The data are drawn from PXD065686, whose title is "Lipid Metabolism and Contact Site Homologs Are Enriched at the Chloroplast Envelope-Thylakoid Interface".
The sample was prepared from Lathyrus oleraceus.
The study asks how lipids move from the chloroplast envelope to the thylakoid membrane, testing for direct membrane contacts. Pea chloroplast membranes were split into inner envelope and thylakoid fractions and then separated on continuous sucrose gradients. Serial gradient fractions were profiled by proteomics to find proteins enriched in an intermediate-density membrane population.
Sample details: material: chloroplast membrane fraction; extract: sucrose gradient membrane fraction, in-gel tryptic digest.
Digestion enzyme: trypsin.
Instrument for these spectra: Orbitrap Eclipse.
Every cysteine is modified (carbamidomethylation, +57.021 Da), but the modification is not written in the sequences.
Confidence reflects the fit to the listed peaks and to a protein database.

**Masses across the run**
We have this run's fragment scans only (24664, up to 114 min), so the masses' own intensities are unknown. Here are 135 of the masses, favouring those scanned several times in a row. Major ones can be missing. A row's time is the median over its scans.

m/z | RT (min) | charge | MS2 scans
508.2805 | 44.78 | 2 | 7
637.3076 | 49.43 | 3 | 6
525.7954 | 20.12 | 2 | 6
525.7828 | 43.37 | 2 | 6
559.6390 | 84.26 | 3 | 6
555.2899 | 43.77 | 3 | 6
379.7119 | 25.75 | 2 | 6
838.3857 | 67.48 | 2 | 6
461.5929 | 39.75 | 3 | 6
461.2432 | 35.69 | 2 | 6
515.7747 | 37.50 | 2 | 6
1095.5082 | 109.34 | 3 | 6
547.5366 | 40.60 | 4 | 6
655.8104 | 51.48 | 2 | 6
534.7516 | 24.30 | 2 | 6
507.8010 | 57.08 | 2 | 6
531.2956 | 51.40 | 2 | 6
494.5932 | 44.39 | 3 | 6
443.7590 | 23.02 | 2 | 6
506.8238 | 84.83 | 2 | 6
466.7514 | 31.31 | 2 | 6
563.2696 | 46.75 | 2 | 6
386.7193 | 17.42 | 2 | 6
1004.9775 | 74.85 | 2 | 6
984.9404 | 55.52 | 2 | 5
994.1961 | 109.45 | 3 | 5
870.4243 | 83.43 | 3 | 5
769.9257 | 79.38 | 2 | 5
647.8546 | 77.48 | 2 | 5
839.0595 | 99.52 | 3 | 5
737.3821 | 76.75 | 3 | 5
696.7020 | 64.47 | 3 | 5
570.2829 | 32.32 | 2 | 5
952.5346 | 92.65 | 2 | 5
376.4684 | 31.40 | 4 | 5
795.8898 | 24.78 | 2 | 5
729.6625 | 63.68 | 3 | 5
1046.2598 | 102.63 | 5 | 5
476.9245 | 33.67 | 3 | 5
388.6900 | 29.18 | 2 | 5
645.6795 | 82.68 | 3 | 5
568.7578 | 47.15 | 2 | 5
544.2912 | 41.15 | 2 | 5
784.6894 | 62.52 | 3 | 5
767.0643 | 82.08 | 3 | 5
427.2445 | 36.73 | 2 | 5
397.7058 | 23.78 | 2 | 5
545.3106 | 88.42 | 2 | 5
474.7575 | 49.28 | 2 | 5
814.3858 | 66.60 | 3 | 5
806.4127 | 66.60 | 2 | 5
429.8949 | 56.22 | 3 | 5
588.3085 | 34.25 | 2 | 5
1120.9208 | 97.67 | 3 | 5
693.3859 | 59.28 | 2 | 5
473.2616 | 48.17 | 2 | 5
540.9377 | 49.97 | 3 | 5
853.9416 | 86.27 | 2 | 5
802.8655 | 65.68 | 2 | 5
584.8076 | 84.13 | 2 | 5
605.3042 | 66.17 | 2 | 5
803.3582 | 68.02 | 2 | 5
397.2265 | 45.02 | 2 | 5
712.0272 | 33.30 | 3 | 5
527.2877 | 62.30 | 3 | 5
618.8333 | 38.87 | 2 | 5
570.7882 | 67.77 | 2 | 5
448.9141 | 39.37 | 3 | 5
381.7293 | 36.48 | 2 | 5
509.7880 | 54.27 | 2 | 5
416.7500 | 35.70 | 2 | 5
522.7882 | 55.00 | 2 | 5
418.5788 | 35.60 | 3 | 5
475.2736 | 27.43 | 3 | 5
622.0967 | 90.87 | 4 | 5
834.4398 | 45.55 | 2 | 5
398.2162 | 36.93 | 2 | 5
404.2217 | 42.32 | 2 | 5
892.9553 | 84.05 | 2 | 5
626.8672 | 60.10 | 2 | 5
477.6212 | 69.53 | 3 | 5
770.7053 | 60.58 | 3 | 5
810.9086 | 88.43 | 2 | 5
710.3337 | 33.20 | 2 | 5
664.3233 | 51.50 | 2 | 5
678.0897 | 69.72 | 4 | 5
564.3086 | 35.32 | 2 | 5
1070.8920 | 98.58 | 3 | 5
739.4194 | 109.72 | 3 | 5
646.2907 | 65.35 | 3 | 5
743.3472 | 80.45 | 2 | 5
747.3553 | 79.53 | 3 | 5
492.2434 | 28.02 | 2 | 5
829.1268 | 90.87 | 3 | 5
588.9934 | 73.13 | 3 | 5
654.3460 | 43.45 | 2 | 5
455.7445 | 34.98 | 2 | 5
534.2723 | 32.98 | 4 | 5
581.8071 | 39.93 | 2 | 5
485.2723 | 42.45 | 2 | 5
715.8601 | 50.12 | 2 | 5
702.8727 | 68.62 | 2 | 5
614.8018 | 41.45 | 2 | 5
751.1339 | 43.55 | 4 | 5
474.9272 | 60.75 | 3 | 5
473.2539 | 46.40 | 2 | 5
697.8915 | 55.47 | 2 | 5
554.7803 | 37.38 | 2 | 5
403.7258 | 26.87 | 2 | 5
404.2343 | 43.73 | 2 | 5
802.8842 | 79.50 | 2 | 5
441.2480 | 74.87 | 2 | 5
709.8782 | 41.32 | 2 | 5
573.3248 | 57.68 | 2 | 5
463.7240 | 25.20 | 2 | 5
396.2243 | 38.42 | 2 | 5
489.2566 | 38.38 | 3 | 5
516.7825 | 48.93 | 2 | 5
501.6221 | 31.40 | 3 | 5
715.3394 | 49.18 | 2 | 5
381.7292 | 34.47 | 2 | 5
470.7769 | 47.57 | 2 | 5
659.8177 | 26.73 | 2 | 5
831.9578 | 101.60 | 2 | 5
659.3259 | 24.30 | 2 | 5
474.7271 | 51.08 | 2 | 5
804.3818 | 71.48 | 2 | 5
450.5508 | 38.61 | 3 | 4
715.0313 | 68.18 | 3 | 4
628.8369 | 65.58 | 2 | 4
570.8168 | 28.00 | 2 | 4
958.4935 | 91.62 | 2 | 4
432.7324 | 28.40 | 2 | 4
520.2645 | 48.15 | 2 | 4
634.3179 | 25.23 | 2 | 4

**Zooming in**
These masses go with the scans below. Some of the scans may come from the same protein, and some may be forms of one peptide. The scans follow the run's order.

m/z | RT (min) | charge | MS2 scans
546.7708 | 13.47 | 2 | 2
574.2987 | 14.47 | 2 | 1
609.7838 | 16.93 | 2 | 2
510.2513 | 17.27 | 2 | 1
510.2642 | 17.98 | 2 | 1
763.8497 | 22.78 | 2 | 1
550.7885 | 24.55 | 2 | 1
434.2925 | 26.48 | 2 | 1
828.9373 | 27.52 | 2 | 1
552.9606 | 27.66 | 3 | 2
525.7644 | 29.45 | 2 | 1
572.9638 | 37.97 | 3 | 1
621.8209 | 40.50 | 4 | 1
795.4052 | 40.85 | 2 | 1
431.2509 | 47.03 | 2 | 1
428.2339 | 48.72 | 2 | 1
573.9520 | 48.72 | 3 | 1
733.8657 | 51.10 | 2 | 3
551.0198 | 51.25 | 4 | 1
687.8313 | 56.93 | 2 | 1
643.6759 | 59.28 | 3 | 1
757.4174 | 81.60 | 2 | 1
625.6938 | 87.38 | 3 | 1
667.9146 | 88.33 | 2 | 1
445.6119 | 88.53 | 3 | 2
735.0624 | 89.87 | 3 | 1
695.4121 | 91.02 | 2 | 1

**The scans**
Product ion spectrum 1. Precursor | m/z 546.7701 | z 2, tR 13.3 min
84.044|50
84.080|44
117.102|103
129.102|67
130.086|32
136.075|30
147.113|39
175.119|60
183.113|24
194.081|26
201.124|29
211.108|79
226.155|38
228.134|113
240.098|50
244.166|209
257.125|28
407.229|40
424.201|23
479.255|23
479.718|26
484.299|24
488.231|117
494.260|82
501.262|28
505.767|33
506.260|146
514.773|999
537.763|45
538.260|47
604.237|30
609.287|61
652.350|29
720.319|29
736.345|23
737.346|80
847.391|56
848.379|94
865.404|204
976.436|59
Fragment annotation: 147.113 (y(1) +K) | 244.166 (y(2) +P) | 407.229 (y(3) +Y) | 494.260 (y(4) +S) | 609.287 (y(5) +D) | 737.346 (y(6) +Q) | 865.404 (y(7) +Q) | 228.134 (b(2) +VQ) | 129.102 (y(1)-H2O) | 130.086 (y(1)-NH3) | 226.155 (y(2)-H2O) | 720.319 (y(6)-NH3) | 847.391 (y(7)-H2O) | 848.379 (y(7)-NH3) | 424.201 (y(7)-H2O++) | 976.436 (y(8)-NH3) | 488.231 (y(8)-H2O++) | 211.108 (b(2)-NH3) | 537.763 (precursor-H2O++) | 538.260 (precursor-NH3++) | 257.125 (internal QQ) | 84.044 (Q-NH3 immonium) | 84.080 (K-NH3 immonium) | 136.075 (Y immonium)
Candidates:
1. VQQQDSYPK (confidence 99%)
Source protein: Heat shock 70 kDa protein 16 (KIW84_054973, A0A9D4WX15)

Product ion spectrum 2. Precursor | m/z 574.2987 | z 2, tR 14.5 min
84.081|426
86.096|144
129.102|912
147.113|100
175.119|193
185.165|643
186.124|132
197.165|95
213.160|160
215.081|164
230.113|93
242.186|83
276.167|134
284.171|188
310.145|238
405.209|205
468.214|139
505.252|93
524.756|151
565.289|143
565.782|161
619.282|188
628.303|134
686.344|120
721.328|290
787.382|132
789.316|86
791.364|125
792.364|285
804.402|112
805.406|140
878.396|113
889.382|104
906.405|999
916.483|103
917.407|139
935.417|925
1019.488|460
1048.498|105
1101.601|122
Fragment annotation: 175.119 (y(1) +R) | 505.252 (y(4) +CVA) | 721.328 (y(6) +SE) | 792.364 (y(7) +A) | 906.405 (y(8) +N) | 1019.488 (y(9) +L) | 242.186 (b(2) +KL) | 889.382 (y(8)-NH3) | 565.289 (precursor-H2O++) | 565.782 (precursor-NH3++) | 84.081 (K-NH3 immonium) | 86.096 (L/I immonium)
Candidates:
1. KLNASECVAR (confidence 99%)
Source protein: Heat shock 70 kDa protein 16 (KIW84_054973, A0A9D4WX15)

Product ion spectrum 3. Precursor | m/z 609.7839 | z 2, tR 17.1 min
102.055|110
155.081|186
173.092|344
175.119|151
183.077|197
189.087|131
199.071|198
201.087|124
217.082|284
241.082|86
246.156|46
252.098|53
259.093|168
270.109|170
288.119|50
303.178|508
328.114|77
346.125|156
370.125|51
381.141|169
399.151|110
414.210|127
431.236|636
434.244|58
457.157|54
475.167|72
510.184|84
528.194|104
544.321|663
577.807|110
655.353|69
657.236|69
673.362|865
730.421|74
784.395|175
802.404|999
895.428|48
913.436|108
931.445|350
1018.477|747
Fragment annotation: 175.119 (y(1) +R) | 246.156 (y(2) +A) | 303.178 (y(3) +G) | 431.236 (y(4) +Q) | 544.321 (y(5) +I) | 673.362 (y(6) +E) | 802.404 (y(7) +E) | 931.445 (y(8) +E) | 1018.477 (y(9) +S) | 201.087 (b(2) +EA) | 288.119 (b(3) +S) | 414.210 (y(4)-NH3) | 655.353 (y(6)-H2O) | 784.395 (y(7)-H2O) | 913.436 (y(8)-H2O) | 183.077 (b(2)-H2O) | 270.109 (b(3)-H2O) | 399.151 (b(4)-H2O) | 528.194 (b(5)-H2O) | 657.236 (b(6)-H2O) | 102.055 (a(1)) | 173.092 (a(2)) | 189.087 (internal SE-CO) | 199.071 (internal SE-H2O) | 217.082 (internal SE) | 241.082 (internal EE-H2O) | 259.093 (internal EE) | 328.114 (internal SEE-H2O) | 346.125 (internal SEE) | 475.167 (internal SEEE)
Candidates:
1. EASEEEIQGAR (confidence 99%)
Source protein: Protein CHAPERONE-LIKE PROTEIN OF POR1, chloroplastic (KIW84_042961, A0A9D4XCA9)

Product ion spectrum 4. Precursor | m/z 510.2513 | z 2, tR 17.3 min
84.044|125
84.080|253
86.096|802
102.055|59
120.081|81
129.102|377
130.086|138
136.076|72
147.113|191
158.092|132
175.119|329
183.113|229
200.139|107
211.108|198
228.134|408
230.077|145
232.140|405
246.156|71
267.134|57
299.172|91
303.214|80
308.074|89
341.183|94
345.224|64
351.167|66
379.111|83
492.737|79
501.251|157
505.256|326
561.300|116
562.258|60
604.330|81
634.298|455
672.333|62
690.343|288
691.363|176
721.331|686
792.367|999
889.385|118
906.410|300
Relative to scan 2, the neutral mass is about 128.09 Da lighter. The peaks in common include scan 2's y(1), y(4), y(6), y(7) and y(8).
Fragment annotation: 175.119 (y(1) +R) | 246.156 (y(2) +A) | 345.224 (y(3) +V) | 505.256 (y(4) +C) | 634.298 (y(5) +E) | 721.331 (y(6) +S) | 792.367 (y(7) +A) | 906.410 (y(8) +N) | 228.134 (b(2) +LN) | 299.172 (b(3) +A) | 158.092 (y(1)-NH3) | 889.385 (y(8)-NH3) | 211.108 (b(2)-NH3) | 200.139 (a(2)) | 501.251 (precursor-H2O++) | 84.044 (E-H2O immonium) | 86.096 (L/I immonium) | 102.055 (E immonium)
Candidates:
1. LNASECVAR (confidence 99%)
Source protein: Heat shock 70 kDa protein 16 (KIW84_054973, A0A9D4WX15)

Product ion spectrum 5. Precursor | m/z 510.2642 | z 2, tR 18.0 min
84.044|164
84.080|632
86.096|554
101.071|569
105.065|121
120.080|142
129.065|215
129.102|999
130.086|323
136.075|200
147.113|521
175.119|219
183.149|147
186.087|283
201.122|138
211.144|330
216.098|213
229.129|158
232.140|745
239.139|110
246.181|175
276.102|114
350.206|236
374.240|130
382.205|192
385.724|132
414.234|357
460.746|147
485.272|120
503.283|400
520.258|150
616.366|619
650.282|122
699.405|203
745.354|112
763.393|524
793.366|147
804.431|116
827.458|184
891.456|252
Fragment annotation: 147.113 (y(1) +K) | 246.181 (y(2) +V) | 374.240 (y(3) +Q) | 503.283 (y(4) +E) | 616.366 (y(5) +I) | 763.393 (y(6) +M(ox)) | 382.205 (y(6)++) | 891.456 (y(8) +GA) | 129.065 (b(2) +GA) | 186.087 (b(3) +G) | 129.102 (y(1)-H2O) | 130.086 (y(1)-NH3) | 485.272 (y(4)-H2O) | 699.405 (y(6)-CH4SO) | 350.206 (y(6)-CH4SO++) | 827.458 (y(8)-CH4SO) | 101.071 (a(2)) | 276.102 (internal GAM(ox)) | 84.044 (E-H2O immonium) | 84.080 (K-NH3 immonium) | 86.096 (L/I immonium)
Candidates:
1. GAGAM(ox)IEQVK (confidence 99%)
Source protein: Phosphatidylserine decarboxylase proenzyme 1, mitochondrial (KIW84_025167, A0A9D4YNA9)

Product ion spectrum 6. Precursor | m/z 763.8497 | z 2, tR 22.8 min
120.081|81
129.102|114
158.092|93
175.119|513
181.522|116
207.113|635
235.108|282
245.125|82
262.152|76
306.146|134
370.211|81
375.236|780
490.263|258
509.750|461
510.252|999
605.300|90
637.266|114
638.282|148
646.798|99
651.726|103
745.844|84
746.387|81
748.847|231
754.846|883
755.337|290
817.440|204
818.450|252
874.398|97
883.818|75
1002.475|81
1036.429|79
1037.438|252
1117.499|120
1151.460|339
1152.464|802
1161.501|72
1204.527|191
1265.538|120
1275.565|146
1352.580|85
Fragment annotation: 175.119 (y(1) +R) | 262.152 (y(2) +S) | 375.236 (y(3) +I) | 490.263 (y(4) +D) | 509.750 (y(8)++) | 235.108 (b(2) +SF) | 306.146 (b(3) +A) | 1036.429 (b(9)) | 1151.460 (b(10) +D) | 158.092 (y(1)-NH3) | 245.125 (y(2)-NH3) | 207.113 (a(2)) | 120.081 (F immonium) | 510.252 (y(8)++ M+1) | 1037.438 (b(9) M+1) | 1152.464 (b(10) M+1)
Candidates:
1. SFASDQERDDISR with an M+1 precursor (confidence 99%)
Source protein: Heat shock 70 kDa protein 16 (KIW84_054973, A0A9D4WX15)

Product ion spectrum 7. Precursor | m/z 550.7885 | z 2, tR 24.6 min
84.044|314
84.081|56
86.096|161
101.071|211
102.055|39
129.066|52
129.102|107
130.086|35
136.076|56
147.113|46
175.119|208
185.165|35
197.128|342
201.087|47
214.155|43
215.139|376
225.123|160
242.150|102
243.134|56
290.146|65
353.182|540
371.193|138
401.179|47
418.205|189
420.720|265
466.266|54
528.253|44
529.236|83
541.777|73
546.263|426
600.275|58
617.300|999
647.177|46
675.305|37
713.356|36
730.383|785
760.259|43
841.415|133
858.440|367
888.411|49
Fragment annotation: 175.119 (y(1) +R) | 290.146 (y(2) +D) | 418.205 (y(3) +Q) | 546.263 (y(4) +Q) | 617.300 (y(5) +A) | 730.383 (y(6) +L) | 858.440 (y(7) +Q) | 243.134 (b(2) +EL) | 371.193 (b(3) +Q) | 401.179 (y(3)-NH3) | 528.253 (y(4)-H2O) | 529.236 (y(4)-NH3) | 600.275 (y(5)-NH3) | 713.356 (y(6)-NH3) | 841.415 (y(7)-NH3) | 420.720 (y(7)-H2O++) | 225.123 (b(2)-H2O) | 353.182 (b(3)-H2O) | 466.266 (b(4)-H2O) | 102.055 (a(1)) | 215.139 (a(2)) | 214.155 (internal LQ-CO) | 242.150 (internal LQ) | 84.044 (E-H2O immonium) | 86.096 (L/I immonium) | 101.071 (Q immonium)
Candidates:
1. ELQLAQQDR (confidence 99%)
Source protein: Heat shock 70 kDa protein 16 (KIW84_054973, A0A9D4WX15)

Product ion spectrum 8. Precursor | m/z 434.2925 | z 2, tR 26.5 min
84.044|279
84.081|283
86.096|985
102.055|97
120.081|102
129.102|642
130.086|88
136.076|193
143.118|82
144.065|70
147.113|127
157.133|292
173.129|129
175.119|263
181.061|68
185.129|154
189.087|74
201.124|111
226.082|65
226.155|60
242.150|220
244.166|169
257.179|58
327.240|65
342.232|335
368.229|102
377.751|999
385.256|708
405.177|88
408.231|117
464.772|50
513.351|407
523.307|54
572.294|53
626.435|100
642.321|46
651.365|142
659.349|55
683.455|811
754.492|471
Fragment annotation: 175.119 (y(1) +R) | 385.256 (y(3) +PL) | 513.351 (y(4) +K) | 257.179 (y(4)++) | 626.435 (y(5) +L) | 683.455 (y(6) +G) | 342.232 (y(6)++) | 754.492 (y(7) +A) | 377.751 (y(7)++) | 185.129 (b(2) +IA) | 242.150 (b(3) +G) | 368.229 (y(3)-NH3) | 157.133 (a(2)) | 226.155 (internal KP) | 84.081 (K-NH3 immonium) | 86.096 (L/I immonium)
Candidates:
1. IAGLKPLR (confidence 99%)
Source protein: Heat shock 70 kDa protein 16 (KIW84_054973, A0A9D4WX15)

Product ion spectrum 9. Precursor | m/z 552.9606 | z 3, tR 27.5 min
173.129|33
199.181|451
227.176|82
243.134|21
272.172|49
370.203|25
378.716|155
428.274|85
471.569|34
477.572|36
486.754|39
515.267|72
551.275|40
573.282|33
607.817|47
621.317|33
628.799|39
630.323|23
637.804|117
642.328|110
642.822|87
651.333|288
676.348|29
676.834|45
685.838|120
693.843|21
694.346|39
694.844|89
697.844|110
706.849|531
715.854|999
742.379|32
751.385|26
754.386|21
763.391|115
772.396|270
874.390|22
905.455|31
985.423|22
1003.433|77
Fragment annotation: 272.172 (y(2) +PR) | 428.274 (y(3) +R) | 378.716 (y(6)++ +RGD) | 486.754 (y(8)++ +TD) | 551.275 (y(9)++ +E) | 607.817 (y(10)++ +L) | 651.333 (y(11)++ +S) | 715.854 (y(12)++ +E) | 477.572 (y(12)+++) | 772.396 (y(13)++ +I) | 515.267 (y(13)+++) | 227.176 (b(2) +LI) | 370.203 (y(6)-NH3++) | 642.328 (y(11)-H2O++) | 642.822 (y(11)-NH3++) | 706.849 (y(12)-H2O++) | 763.391 (y(13)-H2O++) | 199.181 (a(2)) | 243.134 (internal IE)
Candidates:
1. LIESLETDRGDRPR (confidence 99%)
Source protein: Peptidyl-prolyl cis-trans isomerase (KIW84_066604, A0A9D5ABT5)

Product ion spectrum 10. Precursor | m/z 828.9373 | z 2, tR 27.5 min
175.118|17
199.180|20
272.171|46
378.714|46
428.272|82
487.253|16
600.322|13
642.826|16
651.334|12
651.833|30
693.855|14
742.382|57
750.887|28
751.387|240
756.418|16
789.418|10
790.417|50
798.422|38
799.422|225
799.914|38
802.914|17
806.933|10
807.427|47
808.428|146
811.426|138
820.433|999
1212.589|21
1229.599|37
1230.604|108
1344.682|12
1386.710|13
Same neutral mass as scan 9, at another charge and at about the same time. Recurring here: scan 9's y(2), y(3) and y(11)++.
Fragment annotation: 175.118 (y(1) +R) | 272.171 (y(2) +P) | 428.272 (y(3) +R) | 600.322 (y(5) +GD) | 756.418 (y(6) +R) | 651.334 (y(11)++) | 1229.599 (b(11)) | 642.826 (y(11)-NH3++) | 1212.589 (b(11)-NH3) | 199.180 (a(2)) | 820.433 (precursor-NH3++)
Candidates:
1. LIESLETDRGDRPR (confidence 90%)
Source protein: Peptidyl-prolyl cis-trans isomerase (KIW84_066604, A0A9D5ABT5)

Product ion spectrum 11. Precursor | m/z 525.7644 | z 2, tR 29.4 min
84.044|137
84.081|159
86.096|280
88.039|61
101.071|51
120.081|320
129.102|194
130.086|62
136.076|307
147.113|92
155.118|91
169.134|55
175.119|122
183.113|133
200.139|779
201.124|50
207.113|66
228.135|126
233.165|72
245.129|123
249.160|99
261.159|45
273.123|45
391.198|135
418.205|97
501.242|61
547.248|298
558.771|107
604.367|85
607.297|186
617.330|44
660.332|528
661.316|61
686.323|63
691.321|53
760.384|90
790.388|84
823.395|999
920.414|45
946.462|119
Fragment annotation: 175.119 (y(1) +R) | 418.205 (y(3) +NE) | 547.248 (y(4) +E) | 660.332 (y(5) +I) | 823.395 (y(6) +Y) | 228.135 (b(2) +NL) | 391.198 (b(3) +Y) | 200.139 (a(2)) | 84.044 (E-H2O immonium) | 86.096 (L/I immonium) | 136.076 (Y immonium)
Candidates:
1. NLYIENER (confidence 99%)
Source protein: Phosphatidylserine decarboxylase proenzyme 1, mitochondrial (KIW84_025167, A0A9D4YNA9)

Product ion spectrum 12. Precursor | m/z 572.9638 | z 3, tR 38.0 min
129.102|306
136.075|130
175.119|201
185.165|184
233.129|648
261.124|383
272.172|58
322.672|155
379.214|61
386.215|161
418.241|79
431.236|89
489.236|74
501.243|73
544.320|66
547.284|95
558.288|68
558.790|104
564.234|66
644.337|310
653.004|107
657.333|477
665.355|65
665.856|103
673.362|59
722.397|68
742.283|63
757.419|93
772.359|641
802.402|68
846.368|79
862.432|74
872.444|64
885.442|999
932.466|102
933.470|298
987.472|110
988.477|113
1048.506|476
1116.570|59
Compared with scan 3, the neutral mass is about 498.32 Da heavier. Shared peaks include that scan's y(1), y(4), y(5), y(6) and y(7).
Fragment annotation: 175.119 (y(1) +R) | 431.236 (y(4) +QGA) | 544.320 (y(5) +I) | 673.362 (y(6) +E) | 802.402 (y(7) +E)
Candidates:
1. LGISKEASEEEIQGAR (confidence 90%)
Source protein: Protein CHAPERONE-LIKE PROTEIN OF POR1, chloroplastic (KIW84_042961, A0A9D4XCA9)
Probably co-isolated: M(ox)GKPGQTEITLKDDLPEKDR, 4+, precursor 572.55. Ions: 418.241 (y(3)) | 547.284 (y(4)) | 644.337 (y(5)) | 757.419 (y(6)) | 872.444 (y(7)) | 987.472 (y(8))

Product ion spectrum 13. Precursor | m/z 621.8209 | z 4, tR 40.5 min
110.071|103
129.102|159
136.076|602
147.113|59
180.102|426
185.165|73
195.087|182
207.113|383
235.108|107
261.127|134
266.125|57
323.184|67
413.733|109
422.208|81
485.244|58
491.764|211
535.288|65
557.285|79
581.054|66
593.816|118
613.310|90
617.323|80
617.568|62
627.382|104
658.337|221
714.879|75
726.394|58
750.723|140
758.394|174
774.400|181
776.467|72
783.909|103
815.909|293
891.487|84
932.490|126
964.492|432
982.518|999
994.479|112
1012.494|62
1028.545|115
Fragment annotation: 147.113 (y(1) +K) | 422.208 (y(3) +M(ox)Q) | 535.288 (y(4) +I) | 776.467 (y(6) +KI) | 593.816 (y(10)++) | 658.337 (y(11)++ +E) | 714.879 (y(12)++ +I) | 758.394 (y(13)++ +S) | 815.909 (y(14)++ +D) | 964.492 (y(17)++ +PSI) | 750.723 (y(20)+++ +GHK) | 774.400 (y(21)+++ +A) | 581.054 (y(21)++++) | 235.108 (b(2) +YA) | 557.285 (b(5) +GHK) | 485.244 (b(9)++) | 129.102 (y(1)-H2O) | 726.394 (y(13)-CH4SO++) | 783.909 (y(14)-CH4SO++) | 932.490 (y(17)-CH4SO++) | 207.113 (a(2)) | 617.568 (precursor-NH3++++) | 195.087 (internal GH) | 261.127 (internal IM(ox)) | 266.125 (internal AGH) | 323.184 (internal GHK) | 110.071 (H immonium) | 136.076 (Y immonium)
Candidates:
1. YAGHKPSIDSIESAHDKIIM(ox)QK (confidence 99%)
Source protein: Protein CHAPERONE-LIKE PROTEIN OF POR1, chloroplastic (KIW84_042961, A0A9D4XCA9)

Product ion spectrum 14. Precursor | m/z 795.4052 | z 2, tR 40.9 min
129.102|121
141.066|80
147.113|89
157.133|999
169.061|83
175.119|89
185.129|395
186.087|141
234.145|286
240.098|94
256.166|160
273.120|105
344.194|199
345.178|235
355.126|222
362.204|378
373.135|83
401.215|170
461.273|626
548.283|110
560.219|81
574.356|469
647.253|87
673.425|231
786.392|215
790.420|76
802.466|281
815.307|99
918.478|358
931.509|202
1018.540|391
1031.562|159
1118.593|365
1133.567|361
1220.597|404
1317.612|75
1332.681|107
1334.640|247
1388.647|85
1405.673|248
Fragment annotation: 147.113 (y(1) +K) | 234.145 (y(2) +S) | 362.204 (y(3) +Q) | 461.273 (y(4) +V) | 574.356 (y(5) +I) | 673.425 (y(6) +V) | 802.466 (y(7) +E) | 931.509 (y(8) +E) | 1018.540 (y(9) +S) | 1133.567 (y(10) +D) | 1220.597 (y(11) +S) | 1334.640 (y(12) +N) | 1405.673 (y(13) +A) | 185.129 (b(2) +AI) | 256.166 (b(3) +A) | 129.102 (y(1)-H2O) | 344.194 (y(3)-H2O) | 345.178 (y(3)-NH3) | 1317.612 (y(12)-NH3) | 1388.647 (y(13)-NH3) | 157.133 (a(2)) | 186.087 (internal AN) | 273.120 (internal ANS)
Candidates:
1. AIANSDSEEVIVQSK (confidence 99%)
Source protein: Peptidyl-prolyl cis-trans isomerase (KIW84_066604, A0A9D5ABT5)

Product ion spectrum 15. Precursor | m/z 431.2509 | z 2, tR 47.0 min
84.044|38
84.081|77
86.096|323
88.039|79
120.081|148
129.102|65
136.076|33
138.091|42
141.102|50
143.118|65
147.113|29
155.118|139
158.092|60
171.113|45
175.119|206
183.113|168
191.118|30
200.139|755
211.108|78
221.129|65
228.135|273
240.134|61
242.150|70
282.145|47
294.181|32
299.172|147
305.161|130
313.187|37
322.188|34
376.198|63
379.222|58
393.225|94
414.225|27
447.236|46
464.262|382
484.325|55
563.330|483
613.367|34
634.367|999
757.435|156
Fragment annotation: 175.119 (y(1) +R) | 322.188 (y(2) +F) | 393.225 (y(3) +A) | 464.262 (y(4) +A) | 563.330 (y(5) +V) | 634.367 (y(6) +A) | 228.135 (b(2) +NL) | 299.172 (b(3) +A) | 158.092 (y(1)-NH3) | 305.161 (y(2)-NH3) | 376.198 (y(3)-NH3) | 447.236 (y(4)-NH3) | 211.108 (b(2)-NH3) | 282.145 (b(3)-NH3) | 200.139 (a(2)) | 143.118 (internal AV-CO) | 171.113 (internal AV) | 242.150 (internal AVA) | 313.187 (internal AVAA) | 86.096 (L/I immonium) | 120.081 (F immonium)
Candidates:
1. NLAVAAFR (confidence 99%)
Source protein: Serine aminopeptidase S33 domain-containing protein (KIW84_036228, A0A9D4Y3S7)

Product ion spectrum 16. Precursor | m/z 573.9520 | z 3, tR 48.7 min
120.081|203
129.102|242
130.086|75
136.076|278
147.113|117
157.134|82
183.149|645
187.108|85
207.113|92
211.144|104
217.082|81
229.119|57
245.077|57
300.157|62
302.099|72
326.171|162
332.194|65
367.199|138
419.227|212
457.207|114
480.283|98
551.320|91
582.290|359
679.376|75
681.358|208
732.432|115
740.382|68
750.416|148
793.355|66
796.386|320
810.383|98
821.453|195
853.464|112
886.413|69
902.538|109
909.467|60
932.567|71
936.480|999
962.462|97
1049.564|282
Fragment annotation: 147.113 (y(1) +K) | 332.194 (y(3) +NA) | 419.227 (y(4) +S) | 582.290 (y(5) +Y) | 681.358 (y(6) +V) | 796.386 (y(7) +D) | 909.467 (y(8) +I) | 810.383 (b(6)) | 129.102 (y(1)-H2O) | 130.086 (y(1)-NH3) | 793.355 (b(6)-NH3) | 120.081 (F immonium) | 136.076 (Y immonium)
Candidates:
1. FKEQYNIDVYSNAK with an M+1 precursor (confidence 99%)
Source protein: Heat shock 70 kDa protein 16 (KIW84_054973, A0A9D4WX15)

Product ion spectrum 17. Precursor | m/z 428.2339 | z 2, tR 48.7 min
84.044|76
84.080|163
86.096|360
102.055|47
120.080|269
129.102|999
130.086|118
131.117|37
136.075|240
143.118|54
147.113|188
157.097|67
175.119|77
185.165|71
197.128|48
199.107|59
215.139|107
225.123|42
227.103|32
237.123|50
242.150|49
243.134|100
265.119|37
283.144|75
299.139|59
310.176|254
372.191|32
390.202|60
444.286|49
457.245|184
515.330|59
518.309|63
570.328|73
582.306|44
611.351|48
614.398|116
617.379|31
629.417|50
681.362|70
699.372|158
Fragment annotation: 147.113 (y(1) +K) | 310.176 (y(2) +Y) | 457.245 (y(3) +F) | 570.328 (y(4) +I) | 699.372 (y(5) +E) | 157.097 (b(2) +GV) | 130.086 (y(1)-NH3) | 681.362 (y(5)-H2O) | 129.102 (a(2)) | 215.139 (internal EI-CO) | 225.123 (internal EI-H2O) | 243.134 (internal EI) | 372.191 (internal EIF-H2O) | 390.202 (internal EIF) | 84.044 (E-H2O immonium) | 84.080 (K-NH3 immonium) | 86.096 (L/I immonium) | 102.055 (E immonium) | 120.080 (F immonium) | 136.075 (Y immonium)
Candidates:
1. GVEIFYK (confidence 95%)
Source protein: Serine aminopeptidase S33 domain-containing protein (KIW84_036228, A0A9D4Y3S7)

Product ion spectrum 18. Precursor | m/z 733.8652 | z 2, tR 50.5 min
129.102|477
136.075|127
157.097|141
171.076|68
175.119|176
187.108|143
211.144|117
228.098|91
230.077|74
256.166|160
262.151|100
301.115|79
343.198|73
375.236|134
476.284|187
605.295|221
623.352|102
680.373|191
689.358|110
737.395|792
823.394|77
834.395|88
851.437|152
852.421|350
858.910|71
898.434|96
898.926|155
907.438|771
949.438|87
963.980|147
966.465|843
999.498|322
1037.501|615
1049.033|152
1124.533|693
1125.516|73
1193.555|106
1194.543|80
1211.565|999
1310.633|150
Fragment annotation: no ion series assigned
Candidates: unknown

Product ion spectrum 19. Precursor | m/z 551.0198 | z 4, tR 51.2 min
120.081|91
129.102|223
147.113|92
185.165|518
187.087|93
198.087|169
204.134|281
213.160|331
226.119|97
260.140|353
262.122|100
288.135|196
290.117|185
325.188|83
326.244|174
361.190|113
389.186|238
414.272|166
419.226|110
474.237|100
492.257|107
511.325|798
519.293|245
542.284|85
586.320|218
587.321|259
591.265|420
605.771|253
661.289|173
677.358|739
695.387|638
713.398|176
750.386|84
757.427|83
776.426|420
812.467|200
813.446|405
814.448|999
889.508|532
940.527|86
Fragment annotation: 147.113 (y(1) +K) | 204.134 (y(2) +G) | 419.226 (y(5) +GTG) | 605.771 (y(13)++) | 213.160 (b(2) +VI) | 750.386 (b(6)) | 129.102 (y(1)-H2O) | 661.289 (y(14)-NH3++) | 586.320 (b(5)-NH3) | 185.165 (a(2)) | 389.186 (internal M(ox)IQ) | 120.081 (F immonium)
Candidates:
1. VIKDFM(ox)IQGGDFDKGN(deam)GTGGK (confidence 85%)
2. something else (confidence 15%)
Source protein: Peptidyl-prolyl cis-trans isomerase (KIW84_066604, A0A9D5ABT5)

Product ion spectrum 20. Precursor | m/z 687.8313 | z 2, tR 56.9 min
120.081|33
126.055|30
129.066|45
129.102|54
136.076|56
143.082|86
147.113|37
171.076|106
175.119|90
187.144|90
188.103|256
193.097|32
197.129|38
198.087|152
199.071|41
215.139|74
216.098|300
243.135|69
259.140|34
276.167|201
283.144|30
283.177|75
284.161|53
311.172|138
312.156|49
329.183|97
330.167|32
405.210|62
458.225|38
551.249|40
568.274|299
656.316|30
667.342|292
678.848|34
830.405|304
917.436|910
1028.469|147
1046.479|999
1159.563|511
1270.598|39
Fragment annotation: 175.119 (y(1) +R) | 276.167 (y(2) +T) | 405.210 (y(3) +E) | 568.274 (y(4) +Y) | 667.342 (y(5) +V) | 830.405 (y(6) +Y) | 917.436 (y(7) +S) | 1046.479 (y(8) +E) | 1159.563 (y(9) +L) | 216.098 (b(2) +NT) | 329.183 (b(3) +L) | 458.225 (b(4) +E) | 259.140 (y(2)-NH3) | 551.249 (y(4)-NH3) | 1028.469 (y(8)-H2O) | 198.087 (b(2)-H2O) | 199.071 (b(2)-NH3) | 311.172 (b(3)-H2O) | 312.156 (b(3)-NH3) | 188.103 (a(2)) | 187.144 (internal TL-CO) | 197.129 (internal TL-H2O) | 215.139 (internal TL) | 243.135 (internal LE) | 330.167 (internal LES) | 136.076 (Y immonium)
Candidates:
1. NTLESYVYETR (confidence 99%)
Source protein: Heat shock 70 kDa protein 16 (KIW84_054973, A0A9D4WX15)

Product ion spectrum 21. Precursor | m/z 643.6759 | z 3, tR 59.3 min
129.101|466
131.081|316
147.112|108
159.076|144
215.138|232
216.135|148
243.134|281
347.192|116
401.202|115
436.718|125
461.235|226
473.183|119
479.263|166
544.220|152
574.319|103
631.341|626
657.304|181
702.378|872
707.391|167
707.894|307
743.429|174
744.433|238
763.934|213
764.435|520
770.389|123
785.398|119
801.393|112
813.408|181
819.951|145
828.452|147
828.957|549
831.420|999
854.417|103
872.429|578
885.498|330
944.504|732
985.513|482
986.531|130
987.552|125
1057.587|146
Fragment annotation: 147.112 (y(1) +K) | 347.192 (y(3) +AE) | 461.235 (y(4) +N) | 574.319 (y(5) +L) | 631.341 (y(6) +G) | 702.378 (y(7) +A) | 831.420 (y(8) +E) | 944.504 (y(9) +L) | 1057.587 (y(10) +L) | 801.393 (b(7)) | 401.202 (b(7)++) | 872.429 (b(8) +A) | 436.718 (b(8)++) | 985.513 (b(9) +L) | 129.101 (y(1)-H2O) | 813.408 (y(8)-H2O) | 854.417 (b(8)-H2O) | 215.138 (internal LE-CO) | 216.135 (internal SK) | 243.134 (internal LE) | 473.183 (internal PCSQ) | 544.220 (internal PCSQA) | 657.304 (internal PCSQAL)
Candidates:
1. ISKPCSQALLEAGLNAEK (confidence 99%)
Source protein: Heat shock 70 kDa protein 16 (KIW84_054973, A0A9D4WX15)

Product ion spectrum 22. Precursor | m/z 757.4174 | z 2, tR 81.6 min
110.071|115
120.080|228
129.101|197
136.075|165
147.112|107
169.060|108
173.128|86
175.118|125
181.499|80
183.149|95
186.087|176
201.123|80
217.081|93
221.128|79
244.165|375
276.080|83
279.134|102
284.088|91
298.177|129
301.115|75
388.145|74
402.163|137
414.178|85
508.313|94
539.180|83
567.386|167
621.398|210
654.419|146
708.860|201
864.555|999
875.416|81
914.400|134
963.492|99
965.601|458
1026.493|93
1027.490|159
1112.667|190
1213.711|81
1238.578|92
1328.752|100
Fragment annotation: 147.112 (y(1) +K) | 244.165 (y(2) +P) | 567.386 (y(5) +PIL) | 654.419 (y(6) +S) | 864.555 (y(8) +PI) | 965.601 (y(9) +T) | 1112.667 (y(10) +F) | 1213.711 (y(11) +T) | 1328.752 (y(12) +D) | 186.087 (b(2) +GQ) | 301.115 (b(3) +D) | 402.163 (b(4) +T) | 129.101 (y(1)-H2O) | 169.060 (b(2)-NH3) | 284.088 (b(3)-NH3) | 1026.493 (b(10)-H2O) | 173.128 (internal IS-CO) | 201.123 (internal IS) | 217.081 (internal DT) | 298.177 (internal PIS) | 508.313 (internal PISPI) | 621.398 (internal PISPIL) | 120.080 (F immonium)
Candidates:
1. GQDTFTPISPILPK (confidence 99%)
Source protein: Acylpyruvase fahd1 (KIW84_040948, A0A9D4X8H2)

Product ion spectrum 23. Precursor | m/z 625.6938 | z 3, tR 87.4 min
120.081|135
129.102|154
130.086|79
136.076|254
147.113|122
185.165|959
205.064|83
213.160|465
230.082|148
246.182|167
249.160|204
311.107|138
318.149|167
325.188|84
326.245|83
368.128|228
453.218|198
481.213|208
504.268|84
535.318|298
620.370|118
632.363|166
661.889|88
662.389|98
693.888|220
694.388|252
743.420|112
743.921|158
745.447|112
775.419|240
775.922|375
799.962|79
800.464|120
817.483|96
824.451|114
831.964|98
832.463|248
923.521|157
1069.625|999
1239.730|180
Fragment annotation: 147.113 (y(1) +K) | 246.182 (y(2) +V) | 504.268 (y(4) +EE) | 632.363 (y(5) +K) | 745.447 (y(6) +L) | 1069.625 (y(9) +PNL) | 535.318 (y(9)++) | 1239.730 (y(11) +GL) | 620.370 (y(11)++) | 693.888 (y(12)++ +M(ox)) | 775.419 (y(13)++ +Y) | 831.964 (y(14)++ +I) | 213.160 (b(2) +VI) | 326.245 (b(3) +I) | 129.102 (y(1)-H2O) | 130.086 (y(1)-NH3) | 661.889 (y(12)-CH4SO++) | 743.420 (y(13)-CH4SO++) | 799.962 (y(14)-CH4SO++) | 185.165 (a(2)) | 205.064 (internal M(ox)G) | 311.107 (internal YM(ox)) | 318.149 (internal M(ox)GL) | 325.188 (internal LPN) | 368.128 (internal YM(ox)G) | 481.213 (internal IYM(ox)G) | 136.076 (Y immonium) | 662.389 (y(12)-CH4SO++ M+1) | 694.388 (y(12)++ M+1) | 743.921 (y(13)-CH4SO++ M+1) | 775.922 (y(13)++ M+1) | 800.464 (y(14)-CH4SO++ M+1)
Candidates:
1. VIIYM(ox)GLPNLLKEEVK (confidence 99%)
Source protein: Small ribosomal subunit protein uS3c (rps3, D5MAM8)

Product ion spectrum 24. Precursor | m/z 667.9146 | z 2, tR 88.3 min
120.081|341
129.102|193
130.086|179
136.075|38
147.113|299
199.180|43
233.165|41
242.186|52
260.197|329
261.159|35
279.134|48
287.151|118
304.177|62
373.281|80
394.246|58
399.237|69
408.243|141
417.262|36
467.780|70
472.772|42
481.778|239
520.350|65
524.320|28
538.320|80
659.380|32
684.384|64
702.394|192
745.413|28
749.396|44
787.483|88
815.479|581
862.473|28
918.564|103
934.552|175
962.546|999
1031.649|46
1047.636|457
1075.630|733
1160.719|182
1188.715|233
Fragment annotation: 147.113 (y(1) +K) | 260.197 (y(2) +I) | 373.281 (y(3) +I) | 520.350 (y(4) +F) | 918.564 (y(8)) | 1031.649 (y(9) +I) | 304.177 (b(2) +FR) | 417.262 (b(3) +I) | 702.394 (b(6) +PST) | 815.479 (b(7) +I) | 408.243 (b(7)++) | 962.546 (b(8) +F) | 481.778 (b(8)++) | 1075.630 (b(9) +I) | 538.320 (b(9)++) | 1188.715 (b(10) +I) | 129.102 (y(1)-H2O) | 130.086 (y(1)-NH3) | 242.186 (y(2)-H2O) | 287.151 (b(2)-NH3) | 684.384 (b(6)-H2O) | 399.237 (b(7)-H2O++) | 472.772 (b(8)-H2O++) | 787.483 (a(7)) | 934.552 (a(8)) | 1047.636 (a(9)) | 1160.719 (a(10)) | 233.165 (internal IF-CO) | 261.159 (internal IF) | 659.380 (internal PSTIFI) | 120.081 (F immonium)
Candidates:
1. FRIPSTIFIIK (confidence 99%)
Source protein: Protein CHAPERONE-LIKE PROTEIN OF POR1, chloroplastic (KIW84_042961, A0A9D4XCA9)

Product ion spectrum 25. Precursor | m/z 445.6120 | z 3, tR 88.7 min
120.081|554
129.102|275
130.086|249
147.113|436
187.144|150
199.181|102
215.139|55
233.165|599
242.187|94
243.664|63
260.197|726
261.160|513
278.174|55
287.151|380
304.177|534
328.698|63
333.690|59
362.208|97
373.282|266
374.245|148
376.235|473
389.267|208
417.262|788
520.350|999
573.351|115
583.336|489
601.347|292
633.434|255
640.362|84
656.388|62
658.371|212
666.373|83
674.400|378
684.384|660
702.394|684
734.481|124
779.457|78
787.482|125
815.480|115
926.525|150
Same neutral mass as scan 24, at another charge and at about the same time. Recurring here: that scan's b(2), b(3), b(6), b(7), y(1), y(2), y(3) and y(4).
Fragment annotation: 147.113 (y(1) +K) | 260.197 (y(2) +I) | 373.282 (y(3) +I) | 187.144 (y(3)++) | 520.350 (y(4) +F) | 633.434 (y(5) +I) | 734.481 (y(6) +T) | 304.177 (b(2) +FR) | 417.262 (b(3) +I) | 601.347 (b(5) +PS) | 702.394 (b(6) +T) | 815.480 (b(7) +I) | 129.102 (y(1)-H2O) | 130.086 (y(1)-NH3) | 242.187 (y(2)-H2O) | 287.151 (b(2)-NH3) | 583.336 (b(5)-H2O) | 684.384 (b(6)-H2O) | 389.267 (a(3)) | 573.351 (a(5)) | 674.400 (a(6)) | 787.482 (a(7)) | 215.139 (internal TI) | 233.165 (internal IF-CO) | 261.160 (internal IF) | 362.208 (internal TIF) | 374.245 (internal IFI) | 120.081 (F immonium)
Candidates:
1. FRIPSTIFIIK (confidence 99%)
Source protein: Protein CHAPERONE-LIKE PROTEIN OF POR1, chloroplastic (KIW84_042961, A0A9D4XCA9)

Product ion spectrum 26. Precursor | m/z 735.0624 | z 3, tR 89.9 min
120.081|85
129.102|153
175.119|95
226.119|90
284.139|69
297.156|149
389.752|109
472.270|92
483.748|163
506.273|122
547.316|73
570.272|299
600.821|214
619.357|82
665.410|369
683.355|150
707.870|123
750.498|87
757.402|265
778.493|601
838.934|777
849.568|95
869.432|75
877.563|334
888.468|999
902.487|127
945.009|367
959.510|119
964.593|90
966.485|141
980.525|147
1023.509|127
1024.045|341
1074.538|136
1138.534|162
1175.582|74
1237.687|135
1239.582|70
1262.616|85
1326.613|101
Fragment annotation: 175.119 (y(1) +R) | 472.270 (y(8)++) | 600.821 (y(11)++ +AAD) | 707.870 (y(13)++ +VD) | 757.402 (y(14)++ +V) | 838.934 (y(15)++ +Y) | 888.468 (y(16)++ +V) | 945.009 (y(17)++ +I) | 980.525 (y(18)++ +A) | 1024.045 (y(19)++ +S) | 226.119 (b(3)-H2O) | 297.156 (b(4)-H2O) | 129.102 (a(2))
Candidates:
1. GVSAIVYVVDAADRDSVPITR (confidence 99%)
Source protein: ADP-ribosylation factor-like protein 8c (KIW84_021510, A0A9D4YBV6)

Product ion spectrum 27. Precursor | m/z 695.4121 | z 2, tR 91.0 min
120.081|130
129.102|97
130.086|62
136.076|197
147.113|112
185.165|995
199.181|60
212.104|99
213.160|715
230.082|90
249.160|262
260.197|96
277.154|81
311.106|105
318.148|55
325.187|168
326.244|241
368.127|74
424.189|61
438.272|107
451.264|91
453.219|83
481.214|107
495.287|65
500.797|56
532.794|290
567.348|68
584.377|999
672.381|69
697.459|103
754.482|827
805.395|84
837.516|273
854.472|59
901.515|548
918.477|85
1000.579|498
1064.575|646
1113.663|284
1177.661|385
Compared with scan 23, the neutral mass is about 485.25 Da lighter. Shared peaks include scan 23's b(2), b(3) and y(1). Shifted by that mass, divided by the ion's charge: scan 23's y(6) to 260.197 (y(2) here), y(9) to 584.377 (y(5) here), y(11) to 754.482 (y(7) here), y(12)++ to 451.264 (y(8)++ here), y(13)++ to 532.794 (y(9)++ here).
Fragment annotation: 147.113 (y(1) +K) | 260.197 (y(2) +L) | 584.377 (y(5) +PNL) | 697.459 (y(6) +L) | 754.482 (y(7) +G) | 901.515 (y(8) +M(ox)) | 451.264 (y(8)++) | 1064.575 (y(9) +Y) | 532.794 (y(9)++) | 1177.661 (y(10) +I) | 213.160 (b(2) +VI) | 326.244 (b(3) +I) | 129.102 (y(1)-H2O) | 130.086 (y(1)-NH3) | 567.348 (y(5)-NH3) | 837.516 (y(8)-CH4SO) | 1000.579 (y(9)-CH4SO) | 500.797 (y(9)-CH4SO++) | 1113.663 (y(10)-CH4SO) | 185.165 (a(2)) | 212.104 (internal PN) | 249.160 (internal IY-CO) | 277.154 (internal IY) | 311.106 (internal YM(ox)) | 318.148 (internal M(ox)GL) | 325.187 (internal LPN) | 368.127 (internal YM(ox)G) | 424.189 (internal IYM(ox)) | 438.272 (internal LPNL) | 481.214 (internal IYM(ox)G) | 136.076 (Y immonium)
Candidates:
1. VIIYM(ox)GLPNLLK (confidence 99%)
Source protein: Small ribosomal subunit protein uS3c (rps3, D5MAM8)

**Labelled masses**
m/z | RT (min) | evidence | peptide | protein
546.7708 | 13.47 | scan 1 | VQQQDSYPK | Heat shock 70 kDa protein 16 (A0A9D4WX15)
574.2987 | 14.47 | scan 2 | KLNASECVAR | Heat shock 70 kDa protein 16 (A0A9D4WX15)
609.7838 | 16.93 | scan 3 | EASEEEIQGAR | Protein CHAPERONE-LIKE PROTEIN OF POR1, chloroplastic (A0A9D4XCA9)
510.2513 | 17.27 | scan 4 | LNASECVAR | Heat shock 70 kDa protein 16 (A0A9D4WX15)
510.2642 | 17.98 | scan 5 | GAGAM(ox)IEQVK | Phosphatidylserine decarboxylase proenzyme 1, mitochondrial (A0A9D4YNA9)
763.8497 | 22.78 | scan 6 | SFASDQERDDISR with an M+1 precursor | Heat shock 70 kDa protein 16 (A0A9D4WX15)
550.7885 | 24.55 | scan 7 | ELQLAQQDR | Heat shock 70 kDa protein 16 (A0A9D4WX15)
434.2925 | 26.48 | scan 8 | IAGLKPLR | Heat shock 70 kDa protein 16 (A0A9D4WX15)
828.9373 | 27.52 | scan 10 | LIESLETDRGDRPR | Peptidyl-prolyl cis-trans isomerase (A0A9D5ABT5)
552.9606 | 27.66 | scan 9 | LIESLETDRGDRPR | Peptidyl-prolyl cis-trans isomerase (A0A9D5ABT5)
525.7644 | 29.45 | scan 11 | NLYIENER | Phosphatidylserine decarboxylase proenzyme 1, mitochondrial (A0A9D4YNA9)
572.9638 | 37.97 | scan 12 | LGISKEASEEEIQGAR | Protein CHAPERONE-LIKE PROTEIN OF POR1, chloroplastic (A0A9D4XCA9)
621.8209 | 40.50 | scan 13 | YAGHKPSIDSIESAHDKIIM(ox)QK | Protein CHAPERONE-LIKE PROTEIN OF POR1, chloroplastic (A0A9D4XCA9)
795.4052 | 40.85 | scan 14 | AIANSDSEEVIVQSK | Peptidyl-prolyl cis-trans isomerase (A0A9D5ABT5)
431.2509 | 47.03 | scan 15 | NLAVAAFR | Serine aminopeptidase S33 domain-containing protein (A0A9D4Y3S7)
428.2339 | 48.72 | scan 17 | GVEIFYK | Serine aminopeptidase S33 domain-containing protein (A0A9D4Y3S7)
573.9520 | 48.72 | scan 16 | FKEQYNIDVYSNAK with an M+1 precursor | Heat shock 70 kDa protein 16 (A0A9D4WX15)
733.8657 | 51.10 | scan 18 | unlabelled | -
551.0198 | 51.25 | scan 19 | VIKDFM(ox)IQGGDFDKGN(deam)GTGGK | Peptidyl-prolyl cis-trans isomerase (A0A9D5ABT5)
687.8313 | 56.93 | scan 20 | NTLESYVYETR | Heat shock 70 kDa protein 16 (A0A9D4WX15)
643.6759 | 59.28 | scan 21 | ISKPCSQALLEAGLNAEK | Heat shock 70 kDa protein 16 (A0A9D4WX15)
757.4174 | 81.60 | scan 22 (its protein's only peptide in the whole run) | GQDTFTPISPILPK | Acylpyruvase fahd1 (A0A9D4X8H2) (rests on one peptide)
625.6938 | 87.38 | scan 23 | VIIYM(ox)GLPNLLKEEVK | rps3
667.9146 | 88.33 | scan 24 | FRIPSTIFIIK | Protein CHAPERONE-LIKE PROTEIN OF POR1, chloroplastic (A0A9D4XCA9)
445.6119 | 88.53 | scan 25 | FRIPSTIFIIK | Protein CHAPERONE-LIKE PROTEIN OF POR1, chloroplastic (A0A9D4XCA9)
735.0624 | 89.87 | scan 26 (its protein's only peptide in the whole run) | GVSAIVYVVDAADRDSVPITR | ADP-ribosylation factor-like protein 8c (A0A9D4YBV6) (rests on one peptide)
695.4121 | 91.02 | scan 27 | VIIYM(ox)GLPNLLK | rps3

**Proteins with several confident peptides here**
- Scans 1, 2, 4, 6, 7, 8, 16, 20 and 21: 9 peptides of Heat shock 70 kDa protein 16 (KIW84_054973, A0A9D4WX15). These scans cover residues 162-169, 246-259, 314-331, 362-371, 578-586, 596-606, 615-627 and 716-724 of its 770 residues.
- Scans 3, 12, 13, 24 and 25: 4 peptides of Protein CHAPERONE-LIKE PROTEIN OF POR1, chloroplastic (KIW84_042961, A0A9D4XCA9). These scans cover residues 97-112, 119-140 and 171-181 of its 282 residues.
- Scans 5 and 11: 2 peptides of Phosphatidylserine decarboxylase proenzyme 1, mitochondrial (KIW84_025167, A0A9D4YNA9). These scans cover residues 193-202 and 312-319 of its 439 residues.
- Scans 9, 10, 14 and 19: 3 peptides of Peptidyl-prolyl cis-trans isomerase (KIW84_066604, A0A9D5ABT5). These scans cover residues 65-79, 137-157 and 222-235 of its 249 residues.
- Scans 15 and 17: 2 peptides of Serine aminopeptidase S33 domain-containing protein (KIW84_036228, A0A9D4Y3S7). These scans cover residues 122-128 and 282-289 of its 407 residues.
- Scans 23 and 27: 2 peptides of Small ribosomal subunit protein uS3c (rps3, D5MAM8). These scans cover residues 80-95 of its 225 residues.